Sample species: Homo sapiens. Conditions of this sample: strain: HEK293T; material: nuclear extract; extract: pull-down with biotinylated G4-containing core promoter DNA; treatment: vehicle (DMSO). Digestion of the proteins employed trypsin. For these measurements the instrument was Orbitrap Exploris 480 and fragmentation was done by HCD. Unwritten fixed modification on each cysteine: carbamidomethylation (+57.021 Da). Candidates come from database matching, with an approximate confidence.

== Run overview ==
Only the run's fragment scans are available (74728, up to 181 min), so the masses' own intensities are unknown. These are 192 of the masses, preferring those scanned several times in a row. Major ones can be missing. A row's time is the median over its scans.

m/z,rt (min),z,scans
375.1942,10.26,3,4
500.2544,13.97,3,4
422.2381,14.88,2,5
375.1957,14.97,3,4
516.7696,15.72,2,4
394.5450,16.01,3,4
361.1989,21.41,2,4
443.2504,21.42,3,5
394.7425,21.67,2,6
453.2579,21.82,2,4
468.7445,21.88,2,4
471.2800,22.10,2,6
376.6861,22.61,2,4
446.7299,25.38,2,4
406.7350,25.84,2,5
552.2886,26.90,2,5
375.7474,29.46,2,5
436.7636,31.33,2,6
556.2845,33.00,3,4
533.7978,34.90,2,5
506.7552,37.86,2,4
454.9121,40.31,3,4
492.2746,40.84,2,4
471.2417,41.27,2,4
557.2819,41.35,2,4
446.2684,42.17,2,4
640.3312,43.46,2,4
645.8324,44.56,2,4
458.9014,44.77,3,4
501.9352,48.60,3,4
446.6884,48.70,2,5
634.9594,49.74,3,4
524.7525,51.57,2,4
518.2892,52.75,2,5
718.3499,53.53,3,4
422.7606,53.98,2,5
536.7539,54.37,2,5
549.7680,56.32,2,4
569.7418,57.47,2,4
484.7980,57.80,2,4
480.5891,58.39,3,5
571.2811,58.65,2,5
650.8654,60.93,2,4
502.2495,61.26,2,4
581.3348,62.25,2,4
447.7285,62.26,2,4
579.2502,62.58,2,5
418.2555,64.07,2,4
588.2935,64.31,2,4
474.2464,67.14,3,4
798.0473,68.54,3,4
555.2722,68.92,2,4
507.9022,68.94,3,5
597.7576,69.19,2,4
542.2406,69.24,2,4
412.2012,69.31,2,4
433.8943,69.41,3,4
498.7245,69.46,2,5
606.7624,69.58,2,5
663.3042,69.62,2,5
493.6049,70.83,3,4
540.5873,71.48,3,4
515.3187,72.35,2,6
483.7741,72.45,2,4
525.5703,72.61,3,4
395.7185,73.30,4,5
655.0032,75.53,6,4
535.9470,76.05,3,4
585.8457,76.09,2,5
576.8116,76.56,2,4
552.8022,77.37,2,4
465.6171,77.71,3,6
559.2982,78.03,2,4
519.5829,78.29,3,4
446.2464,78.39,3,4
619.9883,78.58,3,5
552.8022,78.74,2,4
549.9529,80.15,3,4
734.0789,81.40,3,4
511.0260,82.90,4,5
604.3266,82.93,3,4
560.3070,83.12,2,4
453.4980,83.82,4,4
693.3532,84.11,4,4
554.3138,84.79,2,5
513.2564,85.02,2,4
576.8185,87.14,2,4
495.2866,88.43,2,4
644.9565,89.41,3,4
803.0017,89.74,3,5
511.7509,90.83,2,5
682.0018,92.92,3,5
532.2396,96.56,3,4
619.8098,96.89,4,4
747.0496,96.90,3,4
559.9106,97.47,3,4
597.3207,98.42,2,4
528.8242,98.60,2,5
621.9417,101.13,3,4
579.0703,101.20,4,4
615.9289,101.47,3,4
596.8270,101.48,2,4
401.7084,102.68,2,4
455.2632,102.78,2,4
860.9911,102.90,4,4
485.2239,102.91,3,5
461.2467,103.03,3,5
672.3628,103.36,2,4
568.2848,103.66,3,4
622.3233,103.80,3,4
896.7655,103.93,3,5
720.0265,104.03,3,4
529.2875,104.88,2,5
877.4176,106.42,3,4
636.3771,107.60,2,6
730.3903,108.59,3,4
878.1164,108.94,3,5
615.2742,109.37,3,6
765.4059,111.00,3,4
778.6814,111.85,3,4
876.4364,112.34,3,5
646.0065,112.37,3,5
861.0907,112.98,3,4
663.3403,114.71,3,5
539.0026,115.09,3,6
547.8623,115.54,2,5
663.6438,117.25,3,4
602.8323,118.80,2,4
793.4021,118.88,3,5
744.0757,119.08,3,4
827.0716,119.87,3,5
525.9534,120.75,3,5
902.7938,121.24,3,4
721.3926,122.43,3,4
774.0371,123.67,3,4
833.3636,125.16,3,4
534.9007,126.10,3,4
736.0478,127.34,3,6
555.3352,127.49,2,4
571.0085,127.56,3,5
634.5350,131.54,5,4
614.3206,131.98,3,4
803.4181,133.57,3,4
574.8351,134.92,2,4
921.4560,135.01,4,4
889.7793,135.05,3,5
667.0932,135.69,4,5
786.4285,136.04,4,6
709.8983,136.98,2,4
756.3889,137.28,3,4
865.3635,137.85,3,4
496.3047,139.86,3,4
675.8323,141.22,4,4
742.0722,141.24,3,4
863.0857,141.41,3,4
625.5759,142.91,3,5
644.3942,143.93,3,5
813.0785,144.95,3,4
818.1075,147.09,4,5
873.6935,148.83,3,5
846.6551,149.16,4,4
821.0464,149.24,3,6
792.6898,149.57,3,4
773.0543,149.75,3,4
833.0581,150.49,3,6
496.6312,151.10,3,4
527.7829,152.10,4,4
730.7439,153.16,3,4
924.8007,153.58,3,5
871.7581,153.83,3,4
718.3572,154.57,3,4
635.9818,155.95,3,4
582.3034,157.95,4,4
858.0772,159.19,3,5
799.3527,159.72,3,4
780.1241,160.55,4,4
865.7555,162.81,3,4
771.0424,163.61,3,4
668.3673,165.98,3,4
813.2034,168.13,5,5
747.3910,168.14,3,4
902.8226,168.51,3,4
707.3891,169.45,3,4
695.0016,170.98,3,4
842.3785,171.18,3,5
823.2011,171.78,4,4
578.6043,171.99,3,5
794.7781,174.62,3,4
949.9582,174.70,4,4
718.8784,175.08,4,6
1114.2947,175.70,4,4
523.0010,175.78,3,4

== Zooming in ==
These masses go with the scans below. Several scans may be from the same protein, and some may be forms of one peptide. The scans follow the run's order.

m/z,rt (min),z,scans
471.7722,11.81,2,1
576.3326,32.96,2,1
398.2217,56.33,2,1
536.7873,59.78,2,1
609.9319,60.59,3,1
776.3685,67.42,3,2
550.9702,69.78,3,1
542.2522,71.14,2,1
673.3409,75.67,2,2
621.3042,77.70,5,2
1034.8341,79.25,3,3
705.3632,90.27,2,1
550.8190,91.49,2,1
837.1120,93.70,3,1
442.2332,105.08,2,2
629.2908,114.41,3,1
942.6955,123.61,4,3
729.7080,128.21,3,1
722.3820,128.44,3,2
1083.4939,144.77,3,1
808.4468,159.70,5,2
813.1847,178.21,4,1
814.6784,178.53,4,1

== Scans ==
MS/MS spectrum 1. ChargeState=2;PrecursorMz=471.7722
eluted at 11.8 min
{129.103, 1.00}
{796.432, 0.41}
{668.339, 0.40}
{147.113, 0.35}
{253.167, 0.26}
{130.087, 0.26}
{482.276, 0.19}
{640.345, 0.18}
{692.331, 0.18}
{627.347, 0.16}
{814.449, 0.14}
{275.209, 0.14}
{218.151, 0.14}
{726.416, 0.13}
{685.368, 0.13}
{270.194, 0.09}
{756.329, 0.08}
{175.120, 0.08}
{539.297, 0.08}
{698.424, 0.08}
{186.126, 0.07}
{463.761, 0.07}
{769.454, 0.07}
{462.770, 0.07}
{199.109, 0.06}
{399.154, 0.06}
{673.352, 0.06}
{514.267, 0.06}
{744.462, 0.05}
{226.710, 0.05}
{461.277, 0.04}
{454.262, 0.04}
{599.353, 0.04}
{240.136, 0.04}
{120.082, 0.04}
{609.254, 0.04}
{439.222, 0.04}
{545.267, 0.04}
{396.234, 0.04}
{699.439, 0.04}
Assigned peaks:
129.103 → y1-H2O
130.087 → y1-NH3
147.113 → y1
253.167 → b2-NH3
270.194 → b2
275.209 → y2
399.154 → int PDGE
461.277 → y4
462.770 → precursor-H2O(2+)
482.276 → b4
539.297 → b5
640.345 → a6
668.339 → b6
673.352 → y6
796.432 → b7
Leading candidate: IRPDGEKK 98%
Protein: Large ribosomal subunit protein uL23 (RPL23A, P62750)

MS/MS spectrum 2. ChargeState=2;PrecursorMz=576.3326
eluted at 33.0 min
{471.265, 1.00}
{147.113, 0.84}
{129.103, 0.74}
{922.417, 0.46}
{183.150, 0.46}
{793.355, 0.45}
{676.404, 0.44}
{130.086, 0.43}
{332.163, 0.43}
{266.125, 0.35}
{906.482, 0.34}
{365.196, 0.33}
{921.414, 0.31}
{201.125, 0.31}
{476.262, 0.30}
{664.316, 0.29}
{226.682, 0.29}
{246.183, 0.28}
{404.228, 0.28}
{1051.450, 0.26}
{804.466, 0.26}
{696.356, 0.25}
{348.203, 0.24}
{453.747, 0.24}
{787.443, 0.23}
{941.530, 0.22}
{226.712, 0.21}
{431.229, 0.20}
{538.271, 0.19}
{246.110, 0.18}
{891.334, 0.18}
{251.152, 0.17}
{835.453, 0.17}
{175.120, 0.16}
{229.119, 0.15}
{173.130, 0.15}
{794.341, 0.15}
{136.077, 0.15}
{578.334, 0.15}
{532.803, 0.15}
Assigned peaks:
129.103 → y1-H2O
130.086 → y1-NH3
136.077 → imm Y
147.113 → y1
183.150 → a2
246.183 → y2
251.152 → int LH
266.125 → int HQ
332.163 → int PYA
348.203 → b3
365.196 → int HQV
431.229 → int VPYA
453.747 → b8(2+)
471.265 → y8(2+)
476.262 → b4
676.404 → y6
787.443 → y7-NH3
804.466 → y7
835.453 → b7
906.482 → b8
941.530 → y8
Leading candidate: PLHQVPYAVK 98%
Protein: Nucleolar protein 6 (NOL6, Q9H6R4)

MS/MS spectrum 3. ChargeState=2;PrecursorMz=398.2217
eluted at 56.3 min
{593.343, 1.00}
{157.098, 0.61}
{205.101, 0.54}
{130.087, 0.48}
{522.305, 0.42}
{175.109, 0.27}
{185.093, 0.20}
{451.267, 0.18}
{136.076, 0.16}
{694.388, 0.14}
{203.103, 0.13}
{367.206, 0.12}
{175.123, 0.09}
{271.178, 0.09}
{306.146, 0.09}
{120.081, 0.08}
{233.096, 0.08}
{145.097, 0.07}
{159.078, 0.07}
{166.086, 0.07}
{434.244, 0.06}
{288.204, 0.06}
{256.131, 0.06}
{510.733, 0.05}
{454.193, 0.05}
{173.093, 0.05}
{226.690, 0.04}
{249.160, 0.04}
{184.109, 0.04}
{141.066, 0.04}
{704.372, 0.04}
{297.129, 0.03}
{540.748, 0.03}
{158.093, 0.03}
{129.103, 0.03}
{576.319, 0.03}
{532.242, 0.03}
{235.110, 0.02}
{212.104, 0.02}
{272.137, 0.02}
Assigned peaks:
136.076 → imm Y
145.097 → int TA-CO
158.093 → y1-NH3
173.093 → int TA
175.109 → a2
185.093 → b2-H2O
203.103 → b2
235.110 → int AY
256.131 → b3-H2O
271.178 → y2-NH3
288.204 → y2
306.146 → int AAY
434.244 → y3-NH3
451.267 → y3
522.305 → y4
576.319 → y5-NH3
593.343 → y5
694.388 → y6
Leading candidate: TTAAYLR 99%
Protein: Isoform 2 of Myc-associated zinc finger protein (MAZ, P56270-2)

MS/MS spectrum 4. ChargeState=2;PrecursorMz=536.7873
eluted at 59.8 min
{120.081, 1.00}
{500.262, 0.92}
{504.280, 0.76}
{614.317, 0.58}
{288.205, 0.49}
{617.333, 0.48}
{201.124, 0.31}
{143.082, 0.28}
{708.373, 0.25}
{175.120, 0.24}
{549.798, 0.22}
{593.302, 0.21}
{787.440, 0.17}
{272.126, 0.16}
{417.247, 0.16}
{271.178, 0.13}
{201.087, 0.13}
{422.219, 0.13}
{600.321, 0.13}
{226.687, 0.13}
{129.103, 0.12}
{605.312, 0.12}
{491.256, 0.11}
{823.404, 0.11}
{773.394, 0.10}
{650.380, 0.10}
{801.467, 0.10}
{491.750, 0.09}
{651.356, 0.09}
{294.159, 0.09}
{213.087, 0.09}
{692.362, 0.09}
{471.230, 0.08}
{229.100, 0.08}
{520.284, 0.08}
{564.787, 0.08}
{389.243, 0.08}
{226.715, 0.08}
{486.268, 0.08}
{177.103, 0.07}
Assigned peaks:
129.103 → y1-H2O
143.082 → b2
272.126 → b3
389.243 → y3
520.284 → y4
600.321 → y5-NH3
617.333 → y5
801.467 → y7
Leading candidate: AAEALPMLEK 80%
Protein: Nucleolar protein 6 (NOL6, Q9H6R4), if the peptide is right

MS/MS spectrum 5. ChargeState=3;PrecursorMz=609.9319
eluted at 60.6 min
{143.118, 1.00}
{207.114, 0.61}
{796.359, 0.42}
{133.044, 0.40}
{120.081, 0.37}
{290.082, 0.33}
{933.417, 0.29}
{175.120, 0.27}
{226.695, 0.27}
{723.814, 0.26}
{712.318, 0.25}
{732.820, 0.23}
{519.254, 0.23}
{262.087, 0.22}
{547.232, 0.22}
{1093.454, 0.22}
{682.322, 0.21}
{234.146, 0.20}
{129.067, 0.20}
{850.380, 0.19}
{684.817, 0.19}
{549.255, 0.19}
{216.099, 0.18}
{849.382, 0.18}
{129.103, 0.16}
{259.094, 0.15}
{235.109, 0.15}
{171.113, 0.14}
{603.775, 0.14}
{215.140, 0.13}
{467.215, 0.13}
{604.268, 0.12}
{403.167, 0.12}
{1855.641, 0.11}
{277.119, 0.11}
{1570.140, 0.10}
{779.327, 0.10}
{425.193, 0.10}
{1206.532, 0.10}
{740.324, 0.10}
Assigned peaks:
129.103 → y1-H2O
133.044 → imm C(cam)
143.118 → a2
171.113 → b2
234.146 → y2
403.167 → int ICE
425.193 → y7(2+)
549.255 → y5
604.268 → precursor-NH3(3+)
684.817 → y11(2+)
712.318 → y6
740.324 → y12-H2O(2+)
849.382 → y7
Leading candidate: GICELENYHYGEESK 90%
Protein: Cyclin-dependent kinase 2-interacting protein (CINP, Q9BW66)
Probable second peptide in the scan: GASFEELCHNYTQDR (3+), giving b2 129.067, y1 175.120, b3 216.099, y4 519.254, y5 682.322, y6 796.359, y8 1093.454, y9 1206.532

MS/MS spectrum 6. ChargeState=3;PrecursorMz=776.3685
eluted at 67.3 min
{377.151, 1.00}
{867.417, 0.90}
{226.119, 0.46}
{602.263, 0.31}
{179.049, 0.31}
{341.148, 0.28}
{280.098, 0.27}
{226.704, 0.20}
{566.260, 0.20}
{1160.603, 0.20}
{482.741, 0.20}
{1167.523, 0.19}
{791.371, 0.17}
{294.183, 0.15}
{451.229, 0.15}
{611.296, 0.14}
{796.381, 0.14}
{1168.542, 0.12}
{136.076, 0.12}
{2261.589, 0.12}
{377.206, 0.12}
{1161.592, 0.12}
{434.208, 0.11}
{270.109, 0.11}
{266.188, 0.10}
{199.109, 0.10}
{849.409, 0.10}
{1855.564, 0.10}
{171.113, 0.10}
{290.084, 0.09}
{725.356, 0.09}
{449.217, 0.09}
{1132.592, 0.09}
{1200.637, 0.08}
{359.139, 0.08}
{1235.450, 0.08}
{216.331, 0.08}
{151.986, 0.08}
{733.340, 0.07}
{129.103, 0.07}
Assigned peaks:
171.113 → int LG
179.049 → y1
199.109 → int PT
226.119 → int PQ
270.109 → int PGD
280.098 → y2
294.183 → int PPV
341.148 → int PGDA
359.139 → y3-H2O
377.151 → y3
434.208 → b9(2+)
451.229 → int PQPQ
482.741 → b10(2+)
566.260 → int PGDAPQ
602.263 → y5
611.296 → b5
796.381 → b8
849.409 → b9-H2O
867.417 → b9
1132.592 → a12
1160.603 → b12
1167.523 → y11
Leading candidate: MQTHLGGAAPPVPGDAPQPQPTC 90%
Protein: Isoform 2 of Myc-associated zinc finger protein (MAZ, P56270-2)

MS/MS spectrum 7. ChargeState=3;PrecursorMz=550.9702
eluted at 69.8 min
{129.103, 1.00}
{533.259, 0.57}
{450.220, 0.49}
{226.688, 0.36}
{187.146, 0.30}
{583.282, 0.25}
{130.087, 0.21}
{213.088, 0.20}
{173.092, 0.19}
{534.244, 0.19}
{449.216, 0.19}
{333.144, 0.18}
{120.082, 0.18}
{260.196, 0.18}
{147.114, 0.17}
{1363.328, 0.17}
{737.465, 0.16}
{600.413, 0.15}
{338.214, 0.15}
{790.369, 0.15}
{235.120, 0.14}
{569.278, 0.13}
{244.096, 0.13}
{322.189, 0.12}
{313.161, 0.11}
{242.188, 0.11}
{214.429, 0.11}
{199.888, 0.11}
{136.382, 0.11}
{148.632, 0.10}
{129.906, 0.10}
Assigned peaks:
129.103 → y1-H2O
130.087 → y1-NH3
147.114 → y1
187.146 → y3(2+)
242.188 → b2
260.196 → y2
449.216 → b8-NH3(2+)
583.282 → b10(2+)
600.413 → y5
737.465 → y6
Leading candidate: IKDNAADWHNLILK 99%
Protein: Cyclin-dependent kinase 2-interacting protein (CINP, Q9BW66)

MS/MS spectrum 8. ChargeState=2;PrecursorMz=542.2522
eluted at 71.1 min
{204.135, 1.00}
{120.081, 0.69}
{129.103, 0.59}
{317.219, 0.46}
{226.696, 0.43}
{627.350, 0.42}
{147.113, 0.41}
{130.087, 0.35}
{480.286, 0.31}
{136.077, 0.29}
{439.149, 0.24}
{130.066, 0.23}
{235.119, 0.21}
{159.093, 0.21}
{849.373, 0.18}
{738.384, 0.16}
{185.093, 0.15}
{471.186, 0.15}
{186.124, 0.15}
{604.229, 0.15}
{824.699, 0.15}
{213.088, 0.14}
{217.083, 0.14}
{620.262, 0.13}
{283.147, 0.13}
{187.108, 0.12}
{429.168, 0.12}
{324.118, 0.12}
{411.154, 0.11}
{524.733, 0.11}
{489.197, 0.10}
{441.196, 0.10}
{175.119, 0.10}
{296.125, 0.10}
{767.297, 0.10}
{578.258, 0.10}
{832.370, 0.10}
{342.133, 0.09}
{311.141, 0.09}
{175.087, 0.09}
Assigned peaks:
120.081 → imm F
129.103 → y1-H2O
130.087 → y1-NH3
136.077 → imm Y
147.113 → y1
185.093 → int TE[Dehydrated]-CO
186.124 → y2-H2O
187.108 → y2-NH3
204.135 → y2
213.088 → int TE[Dehydrated]
217.083 → a2
283.147 → int FY-CO
311.141 → int FY
317.219 → y3
324.118 → int ETE[Dehydrated]-H2O
342.133 → int ETE[Dehydrated]
439.149 → b4-H2O
480.286 → y4
489.197 → int ETE[Dehydrated]F
604.229 → b5
627.350 → y5
738.384 → y6
767.297 → b6
Leading candidate: DETE[Dehydrated]FYLGK 60%; alternatively DET[Dehydrated]EFYLGK 15%; alternatively D[Dehydrated]ETEFYLGK 10%; alternatively DE[Dehydrated]TEFYLGK 5%
Protein: Large ribosomal subunit protein eL33 (RPL35A, P18077)

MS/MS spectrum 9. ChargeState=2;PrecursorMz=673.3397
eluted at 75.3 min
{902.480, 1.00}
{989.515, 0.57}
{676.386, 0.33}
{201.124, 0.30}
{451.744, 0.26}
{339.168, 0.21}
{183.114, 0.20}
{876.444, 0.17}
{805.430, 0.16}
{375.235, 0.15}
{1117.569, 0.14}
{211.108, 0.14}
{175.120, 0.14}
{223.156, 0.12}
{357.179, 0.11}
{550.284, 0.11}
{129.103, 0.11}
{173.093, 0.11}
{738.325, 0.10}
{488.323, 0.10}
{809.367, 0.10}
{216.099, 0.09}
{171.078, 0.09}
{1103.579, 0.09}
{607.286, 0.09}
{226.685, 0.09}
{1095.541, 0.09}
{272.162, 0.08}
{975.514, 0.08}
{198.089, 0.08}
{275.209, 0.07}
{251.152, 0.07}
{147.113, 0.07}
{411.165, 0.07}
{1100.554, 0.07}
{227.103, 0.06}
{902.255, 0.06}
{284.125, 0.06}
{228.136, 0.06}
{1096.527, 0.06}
Assigned peaks:
175.120 → y1
198.089 → int QS-H2O
201.124 → a2
211.108 → b2-H2O
216.099 → int QS
227.103 → int PE
228.136 → int VQ
284.125 → int PEG
339.168 → b3-H2O
357.179 → b3
375.235 → y3
451.744 → y8(2+)
488.323 → y4
550.284 → y10-H2O(2+)
676.386 → y6
805.430 → y7
902.480 → y8
989.515 → y9
1100.554 → y10-NH3
1117.569 → y10
Leading candidate: EVQSPEGMISLR 99%
Protein: Nucleolar protein 6 (NOL6, Q9H6R4)
Probable second peptide in the scan: TDGHPVMAAGSPCGHIGLWDLEDKK (4+), giving y1 147.113, y2 275.209, b4 411.165, b6 607.286, b7 738.325, b8 809.367, y9 1103.579

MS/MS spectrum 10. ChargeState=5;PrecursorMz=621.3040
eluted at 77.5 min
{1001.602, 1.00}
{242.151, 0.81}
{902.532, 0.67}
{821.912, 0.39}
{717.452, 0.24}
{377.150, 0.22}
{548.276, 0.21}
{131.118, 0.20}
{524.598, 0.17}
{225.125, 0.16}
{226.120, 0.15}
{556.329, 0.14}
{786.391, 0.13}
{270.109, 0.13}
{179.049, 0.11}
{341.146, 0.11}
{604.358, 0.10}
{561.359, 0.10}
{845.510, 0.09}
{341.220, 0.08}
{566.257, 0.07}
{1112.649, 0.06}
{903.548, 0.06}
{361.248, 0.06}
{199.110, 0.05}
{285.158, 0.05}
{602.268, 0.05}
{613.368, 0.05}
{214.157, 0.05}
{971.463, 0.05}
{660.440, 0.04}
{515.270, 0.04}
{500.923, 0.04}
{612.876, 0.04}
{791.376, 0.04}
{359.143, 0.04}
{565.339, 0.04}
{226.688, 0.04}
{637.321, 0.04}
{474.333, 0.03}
Against scan 6, the neutral mass is about 775.40 Da heavier. Recurring here: scan 6's y1, y3 and y5. Moved by the same mass, divided by the ion's charge: scan 6's b9(2+) to 821.912 (b17(2+) here).
Assigned peaks:
179.049 → y1
199.110 → b2
242.151 → a3
270.109 → int PGD
341.146 → int PGDA
359.143 → y3-H2O
377.150 → y3
500.923 → b15(3+)
524.598 → b16(3+)
548.276 → b17(3+)
566.257 → int PGDAPQ
602.268 → y5
637.321 → b12(2+)
786.391 → b16(2+)
821.912 → b17(2+)
Leading candidate: TPAQLAGHMQTHLGGAAPPVPGDAPQPQPTC 90%
Protein: Isoform 2 of Myc-associated zinc finger protein (MAZ, P56270-2)
Probable second peptide in the scan: LQVGQGVSLTLK (2+), giving b3 341.220, y3 361.248, y4 474.333, y5 561.359, y7 717.452, y8 845.510, y9 902.532, y10 1001.602

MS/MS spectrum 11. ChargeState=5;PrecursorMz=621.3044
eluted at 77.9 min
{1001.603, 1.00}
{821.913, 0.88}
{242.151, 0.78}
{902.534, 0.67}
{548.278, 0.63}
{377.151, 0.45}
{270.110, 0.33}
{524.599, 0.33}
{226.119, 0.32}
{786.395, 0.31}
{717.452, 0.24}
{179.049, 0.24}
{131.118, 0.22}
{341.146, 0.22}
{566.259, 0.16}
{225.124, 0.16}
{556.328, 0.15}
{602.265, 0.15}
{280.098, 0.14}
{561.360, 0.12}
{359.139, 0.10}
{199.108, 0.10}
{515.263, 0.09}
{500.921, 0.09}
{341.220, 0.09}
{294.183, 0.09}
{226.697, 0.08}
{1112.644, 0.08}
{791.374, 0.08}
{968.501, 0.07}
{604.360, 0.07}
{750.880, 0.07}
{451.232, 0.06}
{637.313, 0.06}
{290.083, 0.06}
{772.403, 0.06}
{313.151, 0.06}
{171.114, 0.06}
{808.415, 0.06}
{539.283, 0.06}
Same precursor as scan 10 and at about the same time. Recurring here: that scan's b15(3+), b16(2+), b16(3+), b17(2+), b17(3+), y1, y3 and y5.
Assigned peaks:
171.114 → a2
179.049 → y1
199.108 → b2
226.119 → int PQ
242.151 → a3
270.110 → int PGD
280.098 → y2
294.183 → int PPV
341.146 → int PGDA
359.139 → y3-H2O
377.151 → y3
451.232 → int PQPQ
500.921 → b15(3+)
524.599 → b16(3+)
548.278 → b17(3+)
566.259 → int PGDAPQ
602.265 → y5
637.313 → b12(2+)
750.880 → b15(2+)
786.395 → b16(2+)
821.913 → b17(2+)
968.501 → b20(2+)
Leading candidate: TPAQLAGHMQTHLGGAAPPVPGDAPQPQPTC 90%
Protein: Isoform 2 of Myc-associated zinc finger protein (MAZ, P56270-2)
Probable second peptide in the scan: LQVGQGVSLTLK (2+), giving b3 341.220, y5 561.360, y7 717.452, y9 902.534, y10 1001.603

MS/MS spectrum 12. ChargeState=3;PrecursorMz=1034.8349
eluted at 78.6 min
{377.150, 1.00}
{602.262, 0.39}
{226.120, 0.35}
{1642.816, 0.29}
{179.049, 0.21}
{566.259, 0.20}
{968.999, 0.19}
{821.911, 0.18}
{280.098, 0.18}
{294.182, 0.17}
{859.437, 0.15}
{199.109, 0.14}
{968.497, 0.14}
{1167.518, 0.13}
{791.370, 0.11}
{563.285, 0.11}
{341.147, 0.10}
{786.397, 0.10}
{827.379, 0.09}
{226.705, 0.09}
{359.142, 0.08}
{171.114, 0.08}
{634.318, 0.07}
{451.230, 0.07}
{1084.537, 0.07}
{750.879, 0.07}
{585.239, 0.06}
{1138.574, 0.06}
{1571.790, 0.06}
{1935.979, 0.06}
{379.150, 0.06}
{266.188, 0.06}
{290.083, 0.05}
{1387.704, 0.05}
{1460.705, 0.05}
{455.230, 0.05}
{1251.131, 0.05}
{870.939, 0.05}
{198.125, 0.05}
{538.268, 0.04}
The same neutral mass as scan 10, at another charge. Shared peaks include scan 10's b2, b16(2+), b17(2+), y1, y3 and y5.
Assigned peaks:
171.114 → a2
179.049 → y1
198.125 → int PQ-CO
199.109 → b2
226.120 → int PQ
280.098 → y2
294.182 → int PPV
341.147 → int PGDA
359.142 → y3-H2O
377.150 → y3
451.230 → int PQPQ
563.285 → int PPVPGD
566.259 → int PGDAPQ
585.239 → y5-NH3
602.262 → y5
750.879 → b15(2+)
786.397 → b16(2+)
821.911 → b17(2+)
827.379 → y7
968.497 → b20(2+)
968.999 → b20(2+) isotope
1138.574 → b24(2+)
1167.518 → y11
1251.131 → b26(2+)
1460.705 → y14
1571.790 → b16
1642.816 → b17
1935.979 → b20
Leading candidate: TPAQLAGHMQTHLGGAAPPVPGDAPQPQPTC 90%
Protein: Isoform 2 of Myc-associated zinc finger protein (MAZ, P56270-2)

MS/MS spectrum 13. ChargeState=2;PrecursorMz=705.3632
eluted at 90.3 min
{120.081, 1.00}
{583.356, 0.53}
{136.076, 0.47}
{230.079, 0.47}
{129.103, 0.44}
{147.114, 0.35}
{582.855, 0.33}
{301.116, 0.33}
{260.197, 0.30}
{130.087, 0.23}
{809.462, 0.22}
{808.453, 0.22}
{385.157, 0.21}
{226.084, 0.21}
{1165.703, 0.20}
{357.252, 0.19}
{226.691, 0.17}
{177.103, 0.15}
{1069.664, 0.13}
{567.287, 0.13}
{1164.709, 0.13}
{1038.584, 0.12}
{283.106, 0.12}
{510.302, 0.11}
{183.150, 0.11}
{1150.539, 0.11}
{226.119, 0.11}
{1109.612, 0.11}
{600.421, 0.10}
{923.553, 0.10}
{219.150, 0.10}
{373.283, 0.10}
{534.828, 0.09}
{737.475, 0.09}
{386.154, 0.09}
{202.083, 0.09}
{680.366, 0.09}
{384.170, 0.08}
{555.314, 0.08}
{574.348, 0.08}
Compared with scan 7, the neutral mass is about 241.18 Da lighter. Shared peaks include that scan's y1, y2, y5 and y6.
Assigned peaks:
129.103 → y1-H2O
130.087 → y1-NH3
147.114 → y1
202.083 → a2
230.079 → b2
260.197 → y2
283.106 → b3-H2O
301.116 → b3
373.283 → y3
555.314 → y9(2+)
600.421 → y5
737.475 → y6
923.553 → y7
1038.584 → y8
1109.612 → y9
1150.539 → b10
Leading candidate: DNAADWHNLILK 99%
Protein: Cyclin-dependent kinase 2-interacting protein (CINP, Q9BW66)

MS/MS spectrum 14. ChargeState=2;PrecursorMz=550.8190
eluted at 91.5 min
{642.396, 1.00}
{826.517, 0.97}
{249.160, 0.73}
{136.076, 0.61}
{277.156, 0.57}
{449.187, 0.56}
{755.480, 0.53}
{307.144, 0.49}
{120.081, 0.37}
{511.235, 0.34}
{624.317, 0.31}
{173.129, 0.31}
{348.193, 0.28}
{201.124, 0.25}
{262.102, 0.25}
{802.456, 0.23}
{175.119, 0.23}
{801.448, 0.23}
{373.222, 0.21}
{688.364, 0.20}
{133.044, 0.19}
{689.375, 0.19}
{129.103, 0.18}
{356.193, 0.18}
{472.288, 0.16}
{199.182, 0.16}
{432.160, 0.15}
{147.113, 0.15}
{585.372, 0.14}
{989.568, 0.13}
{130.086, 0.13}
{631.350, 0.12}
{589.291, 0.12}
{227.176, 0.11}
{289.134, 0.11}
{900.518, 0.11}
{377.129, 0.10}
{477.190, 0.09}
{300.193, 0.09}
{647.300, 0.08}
Assigned peaks:
173.129 → a2
175.119 → y1
201.124 → b2
300.193 → b3
472.288 → y4
585.372 → y5
801.448 → y7
802.456 → y7 isotope
900.518 → y8
Leading candidate: ISVESIPSLR 90%
Protein: Nuclear receptor corepressor 1 (NCOR1, O75376)

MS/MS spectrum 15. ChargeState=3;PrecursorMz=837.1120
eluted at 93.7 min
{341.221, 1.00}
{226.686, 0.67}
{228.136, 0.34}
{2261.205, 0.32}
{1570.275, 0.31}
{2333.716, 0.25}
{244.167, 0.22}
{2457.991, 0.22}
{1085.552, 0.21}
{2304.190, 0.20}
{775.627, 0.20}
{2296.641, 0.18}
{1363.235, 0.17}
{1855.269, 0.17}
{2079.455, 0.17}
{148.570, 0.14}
Assigned peaks:
228.136 → b2
244.167 → y2
341.221 → b3
Leading candidate: LNLLAHSRPPVPEWDISQDPPK 60%
Protein: Nucleolar protein 6 (NOL6, Q9H6R4), if the peptide is right

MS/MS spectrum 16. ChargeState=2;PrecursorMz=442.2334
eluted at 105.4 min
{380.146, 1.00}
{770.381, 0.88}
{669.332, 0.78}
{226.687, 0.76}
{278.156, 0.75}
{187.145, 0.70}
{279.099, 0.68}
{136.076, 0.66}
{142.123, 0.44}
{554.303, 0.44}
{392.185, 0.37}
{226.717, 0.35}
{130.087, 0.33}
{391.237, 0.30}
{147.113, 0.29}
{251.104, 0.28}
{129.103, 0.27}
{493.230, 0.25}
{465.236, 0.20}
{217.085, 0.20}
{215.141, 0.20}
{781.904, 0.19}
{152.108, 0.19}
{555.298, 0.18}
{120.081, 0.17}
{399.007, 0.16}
Assigned peaks:
120.081 → imm F
129.103 → y1-H2O
130.087 → y1-NH3
136.076 → imm Y
147.113 → y1
187.145 → a2
215.141 → b2
251.104 → int YD-CO
279.099 → int YD
380.146 → int TYD
391.237 → y3
465.236 → a4
493.230 → b4
669.332 → y5
770.381 → y6
Leading candidate: ITYDFPK 65%
Protein: Nuclear pore membrane glycoprotein 210-like (NUP210L, Q5VU65), if the peptide is right

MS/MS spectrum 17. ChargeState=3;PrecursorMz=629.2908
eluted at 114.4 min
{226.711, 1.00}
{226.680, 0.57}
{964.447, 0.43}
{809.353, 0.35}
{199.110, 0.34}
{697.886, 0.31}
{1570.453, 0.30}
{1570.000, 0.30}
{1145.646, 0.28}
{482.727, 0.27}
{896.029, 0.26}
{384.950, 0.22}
Assigned peaks:
482.727 → b7(2+)
809.353 → y6
964.447 → b7
Leading candidate: ICQRYDQLM[Oxidation]EAWEK 60%
Protein: Nuclear receptor corepressor 1 (NCOR1, O75376), if the peptide is right

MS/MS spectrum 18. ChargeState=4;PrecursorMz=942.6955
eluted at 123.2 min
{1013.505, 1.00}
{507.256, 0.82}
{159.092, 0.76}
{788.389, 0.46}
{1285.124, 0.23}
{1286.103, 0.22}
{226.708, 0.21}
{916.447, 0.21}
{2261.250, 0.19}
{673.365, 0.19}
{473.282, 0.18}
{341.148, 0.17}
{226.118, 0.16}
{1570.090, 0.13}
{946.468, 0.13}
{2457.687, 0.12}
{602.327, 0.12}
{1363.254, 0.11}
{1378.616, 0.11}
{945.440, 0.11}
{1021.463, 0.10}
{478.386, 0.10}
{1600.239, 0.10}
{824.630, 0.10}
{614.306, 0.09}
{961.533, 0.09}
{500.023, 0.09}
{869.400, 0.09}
Assigned peaks:
159.092 → imm W
226.118 → int PQ
341.148 → int PQD
473.282 → y4
507.256 → y9(2+)
602.327 → y5
614.306 → b5
673.365 → y6
788.389 → y7
916.447 → y8
945.440 → b8
1013.505 → y9
Leading candidate: LDKPCPAYVEPMTVVCHLEGSGQWPQDAEAVQR 90%
Protein: Nucleolar protein 6 (NOL6, Q9H6R4)

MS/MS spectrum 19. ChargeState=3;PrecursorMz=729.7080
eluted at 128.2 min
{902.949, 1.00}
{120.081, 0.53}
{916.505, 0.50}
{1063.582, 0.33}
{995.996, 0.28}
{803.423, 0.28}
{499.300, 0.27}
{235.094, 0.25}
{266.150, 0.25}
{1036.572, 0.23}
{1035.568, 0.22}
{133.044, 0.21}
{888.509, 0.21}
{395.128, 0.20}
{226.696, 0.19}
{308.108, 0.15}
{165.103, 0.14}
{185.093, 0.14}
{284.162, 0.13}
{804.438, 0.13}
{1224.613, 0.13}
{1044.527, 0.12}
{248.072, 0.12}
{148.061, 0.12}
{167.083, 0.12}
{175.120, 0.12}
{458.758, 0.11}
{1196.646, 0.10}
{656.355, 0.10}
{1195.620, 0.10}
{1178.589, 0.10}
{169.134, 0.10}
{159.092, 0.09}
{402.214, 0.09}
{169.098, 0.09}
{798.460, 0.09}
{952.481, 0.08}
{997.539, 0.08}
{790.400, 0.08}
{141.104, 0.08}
Assigned peaks:
159.092 → imm W
169.134 → a2
175.120 → y1
266.150 → b3-H2O
284.162 → b3
499.300 → y5
798.460 → y7
902.949 → y16(2+)
995.996 → y18(2+)
1044.527 → y19(2+)
Leading candidate: VPSVPETELTDQAWLPAGVR with a sodium ion in place of a proton (+21.982 Da); the site is not settled 40%
Protein: Nucleolar protein 6 (NOL6, Q9H6R4), if the peptide is right

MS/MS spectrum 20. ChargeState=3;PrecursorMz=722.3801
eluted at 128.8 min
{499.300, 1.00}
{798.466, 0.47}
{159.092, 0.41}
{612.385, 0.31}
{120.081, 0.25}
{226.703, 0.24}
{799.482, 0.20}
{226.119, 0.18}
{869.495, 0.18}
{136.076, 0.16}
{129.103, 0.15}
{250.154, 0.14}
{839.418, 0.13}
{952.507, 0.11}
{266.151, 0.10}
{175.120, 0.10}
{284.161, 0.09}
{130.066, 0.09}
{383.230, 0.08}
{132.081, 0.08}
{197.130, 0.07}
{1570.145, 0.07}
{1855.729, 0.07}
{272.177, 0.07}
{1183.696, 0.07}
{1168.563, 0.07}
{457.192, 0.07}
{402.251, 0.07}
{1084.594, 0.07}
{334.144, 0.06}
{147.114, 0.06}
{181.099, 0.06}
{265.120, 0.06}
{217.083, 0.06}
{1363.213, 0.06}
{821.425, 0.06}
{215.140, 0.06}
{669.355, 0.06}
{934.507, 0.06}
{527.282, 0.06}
Assigned peaks:
159.092 → imm W
175.120 → y1
197.130 → b2
215.140 → int LT
217.083 → int TD
226.119 → int PAG
250.154 → y5(2+)
266.151 → b3-H2O
284.161 → b3
383.230 → b4
402.251 → y4
457.192 → int PETE
499.300 → y5
612.385 → y6
798.466 → y7
839.418 → b8
869.495 → y8
952.507 → b9
Leading candidate: VPSVPETELTDQAWLPAGVR 99%
Protein: Nucleolar protein 6 (NOL6, Q9H6R4)

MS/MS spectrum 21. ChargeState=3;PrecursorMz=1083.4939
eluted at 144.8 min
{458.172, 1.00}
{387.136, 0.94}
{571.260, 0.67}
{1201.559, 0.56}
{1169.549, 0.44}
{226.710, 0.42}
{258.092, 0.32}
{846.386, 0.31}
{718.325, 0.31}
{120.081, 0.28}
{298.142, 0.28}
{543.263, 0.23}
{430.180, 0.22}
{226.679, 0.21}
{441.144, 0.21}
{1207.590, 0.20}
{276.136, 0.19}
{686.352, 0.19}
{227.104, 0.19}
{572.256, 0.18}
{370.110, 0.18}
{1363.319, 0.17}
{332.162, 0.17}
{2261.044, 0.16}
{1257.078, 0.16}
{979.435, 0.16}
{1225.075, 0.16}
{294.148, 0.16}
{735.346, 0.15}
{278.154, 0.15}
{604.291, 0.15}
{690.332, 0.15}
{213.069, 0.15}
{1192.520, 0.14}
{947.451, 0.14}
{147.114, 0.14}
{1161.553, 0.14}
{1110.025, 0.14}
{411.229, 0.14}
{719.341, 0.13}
Assigned peaks: none
Leading candidate: none found

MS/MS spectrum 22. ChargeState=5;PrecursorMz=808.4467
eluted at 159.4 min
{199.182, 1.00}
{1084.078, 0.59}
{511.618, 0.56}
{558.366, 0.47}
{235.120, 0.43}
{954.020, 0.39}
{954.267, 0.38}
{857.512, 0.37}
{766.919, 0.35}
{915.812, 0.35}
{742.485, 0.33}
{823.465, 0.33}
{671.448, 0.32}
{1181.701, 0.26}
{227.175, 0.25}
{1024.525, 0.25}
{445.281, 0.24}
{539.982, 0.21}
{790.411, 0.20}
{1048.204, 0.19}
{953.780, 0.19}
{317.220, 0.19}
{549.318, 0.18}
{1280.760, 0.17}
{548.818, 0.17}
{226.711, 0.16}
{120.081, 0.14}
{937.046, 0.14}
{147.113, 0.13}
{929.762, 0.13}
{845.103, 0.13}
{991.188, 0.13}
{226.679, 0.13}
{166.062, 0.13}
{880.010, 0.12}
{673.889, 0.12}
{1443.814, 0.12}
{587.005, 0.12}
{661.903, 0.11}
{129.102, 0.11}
Assigned peaks:
129.102 → y1-H2O
147.113 → y1
199.182 → a2
227.175 → b2
235.120 → int PH
317.220 → y3
445.281 → y4
558.366 → y5
587.005 → b16(3+)
661.903 → b12(2+)
671.448 → y6
742.485 → y7
857.512 → y8
880.010 → b16(2+)
991.188 → b27(3+)
1084.078 → y20(2+)
1181.701 → y12
1280.760 → y13
1443.814 → y14
Leading candidate: LIPHQVVTHLLALHADIPETCVHYVGGPLDALIQGLK 90%
Protein: Nucleolar protein 6 (NOL6, Q9H6R4)

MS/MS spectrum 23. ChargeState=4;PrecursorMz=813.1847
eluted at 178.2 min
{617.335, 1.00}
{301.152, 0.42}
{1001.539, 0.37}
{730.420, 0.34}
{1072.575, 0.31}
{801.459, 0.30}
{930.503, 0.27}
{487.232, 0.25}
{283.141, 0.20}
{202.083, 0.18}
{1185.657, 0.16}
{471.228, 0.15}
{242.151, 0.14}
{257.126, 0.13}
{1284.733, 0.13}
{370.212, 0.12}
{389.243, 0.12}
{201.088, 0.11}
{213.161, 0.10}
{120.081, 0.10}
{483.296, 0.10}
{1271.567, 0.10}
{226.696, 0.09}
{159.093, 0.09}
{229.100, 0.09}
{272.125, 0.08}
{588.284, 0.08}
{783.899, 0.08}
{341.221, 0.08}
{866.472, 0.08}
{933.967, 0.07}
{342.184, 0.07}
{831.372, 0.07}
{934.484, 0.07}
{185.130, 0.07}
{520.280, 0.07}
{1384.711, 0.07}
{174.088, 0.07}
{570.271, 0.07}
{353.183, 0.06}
Assigned peaks:
159.093 → imm W
174.088 → a2
185.130 → int LA
201.088 → int AE
202.083 → b2
213.161 → int LV
229.100 → int PM
242.151 → int QI
257.126 → int QQ
272.125 → int AAE
283.141 → b3-H2O
301.152 → b3
341.221 → int QLV
342.184 → int LPM
370.212 → int LQQ
389.243 → y3
471.228 → int PMLE
483.296 → int QILQ
487.232 → b4
520.280 → y4
570.271 → b5-H2O
588.284 → b5
617.335 → y5
730.420 → y6
801.459 → y7
831.372 → b7
930.503 → y8
1001.539 → y9
1072.575 → y10
1185.657 → y11
1271.567 → b12
1284.733 → y12
Leading candidate: NSVWTQDGPSAQILQQLVVLAAEALPMLEK 99%
Protein: Nucleolar protein 6 (NOL6, Q9H6R4)

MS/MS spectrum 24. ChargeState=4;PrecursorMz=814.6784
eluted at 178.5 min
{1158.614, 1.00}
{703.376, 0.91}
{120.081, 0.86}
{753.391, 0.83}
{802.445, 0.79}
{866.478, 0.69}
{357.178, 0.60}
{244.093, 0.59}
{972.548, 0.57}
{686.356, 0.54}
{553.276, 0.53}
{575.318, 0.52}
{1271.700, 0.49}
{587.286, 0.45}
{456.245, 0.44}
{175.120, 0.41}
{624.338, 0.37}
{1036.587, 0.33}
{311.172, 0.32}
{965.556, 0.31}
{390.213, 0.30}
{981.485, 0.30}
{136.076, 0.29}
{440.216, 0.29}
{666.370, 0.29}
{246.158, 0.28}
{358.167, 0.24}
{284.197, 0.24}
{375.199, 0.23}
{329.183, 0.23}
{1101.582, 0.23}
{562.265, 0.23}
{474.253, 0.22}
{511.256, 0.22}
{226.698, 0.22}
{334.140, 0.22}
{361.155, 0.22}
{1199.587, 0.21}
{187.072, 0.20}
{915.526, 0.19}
Assigned peaks:
120.081 → imm F
175.120 → y1
187.072 → int GE
244.093 → b3
246.158 → y2
284.197 → int AVL
311.172 → int VPN
329.183 → a4
334.140 → int DFA
357.178 → b4
375.199 → y3
440.216 → int PNVE
456.245 → b5
511.256 → int PNVEA
575.318 → y5
587.286 → b6
624.338 → int PNVEAI
686.356 → b7
703.376 → y6
802.445 → y7
915.526 → y8
972.548 → y9
1101.582 → y10
1158.614 → y11
1271.700 → y12
Leading candidate: GGELVMVPNVEAILEDFAVLGEGLVQTVEAR isolated at M+1 75%; alternatively GGELVMVPN[Deamidated]VEAILEDFAVLGEGLVQTVEAR 20%
Protein: Nucleolar protein 6 (NOL6, Q9H6R4)

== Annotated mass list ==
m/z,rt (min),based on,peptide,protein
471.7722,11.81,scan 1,IRPDGEKK,RPL23A
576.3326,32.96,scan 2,PLHQVPYAVK,NOL6
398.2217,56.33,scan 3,TTAAYLR,MAZ
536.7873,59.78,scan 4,AAEALPMLEK (uncertain),"NOL6, if the peptide is right"
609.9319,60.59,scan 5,GICELENYHYGEESK,CINP
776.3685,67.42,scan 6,MQTHLGGAAPPVPGDAPQPQPTC,MAZ
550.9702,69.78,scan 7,IKDNAADWHNLILK,CINP
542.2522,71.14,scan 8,DETE[Dehydrated]FYLGK (site uncertain),RPL35A
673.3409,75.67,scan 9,EVQSPEGMISLR,NOL6
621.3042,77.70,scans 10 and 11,TPAQLAGHMQTHLGGAAPPVPGDAPQPQPTC,MAZ
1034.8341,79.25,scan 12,TPAQLAGHMQTHLGGAAPPVPGDAPQPQPTC,MAZ
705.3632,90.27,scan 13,DNAADWHNLILK,CINP
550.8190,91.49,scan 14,ISVESIPSLR,NCOR1
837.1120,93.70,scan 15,LNLLAHSRPPVPEWDISQDPPK (uncertain),"NOL6, if the peptide is right"
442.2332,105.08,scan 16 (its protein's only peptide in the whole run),ITYDFPK (uncertain),"NUP210L, if the peptide is right (rests on one peptide)"
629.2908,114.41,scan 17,ICQRYDQLM[Oxidation]EAWEK (uncertain),"NCOR1, if the peptide is right"
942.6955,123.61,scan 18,LDKPCPAYVEPMTVVCHLEGSGQWPQDAEAVQR,NOL6
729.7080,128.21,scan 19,"VPSVPETELTDQAWLPAGVR and a sodium ion in place of a proton (+21.982 Da), position not fixed by the fragments (only a guess)","NOL6, if the peptide is right"
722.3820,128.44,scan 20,VPSVPETELTDQAWLPAGVR,NOL6
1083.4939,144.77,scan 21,unassigned,-
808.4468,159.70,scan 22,LIPHQVVTHLLALHADIPETCVHYVGGPLDALIQGLK,NOL6
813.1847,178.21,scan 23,NSVWTQDGPSAQILQQLVVLAAEALPMLEK,NOL6
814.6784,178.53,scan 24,GGELVMVPNVEAILEDFAVLGEGLVQTVEAR isolated at M+1 (uncertain),NOL6

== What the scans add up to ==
- Scans 2, 9, 18, 20, 22, 23 and 24: 7 peptides of Nucleolar protein 6 (NOL6, Q9H6R4). These scans cover residues 119-138, 140-149, 613-649, 724-756, 808-819, 957-986 and 1110-1140 of its 1146 residues. Scans 4, 15 and 19 may belong here too.
- Scans 3, 6, 10, 11 and 12: 3 peptides of Isoform 2 of Myc-associated zinc finger protein (MAZ, P56270-2). These scans cover residues 429-435 and 463-493 of its 493 residues.
- Scans 5, 7 and 13: 3 peptides of Cyclin-dependent kinase 2-interacting protein (CINP, Q9BW66). These scans cover residues 23-36 and 118-132 of its 212 residues.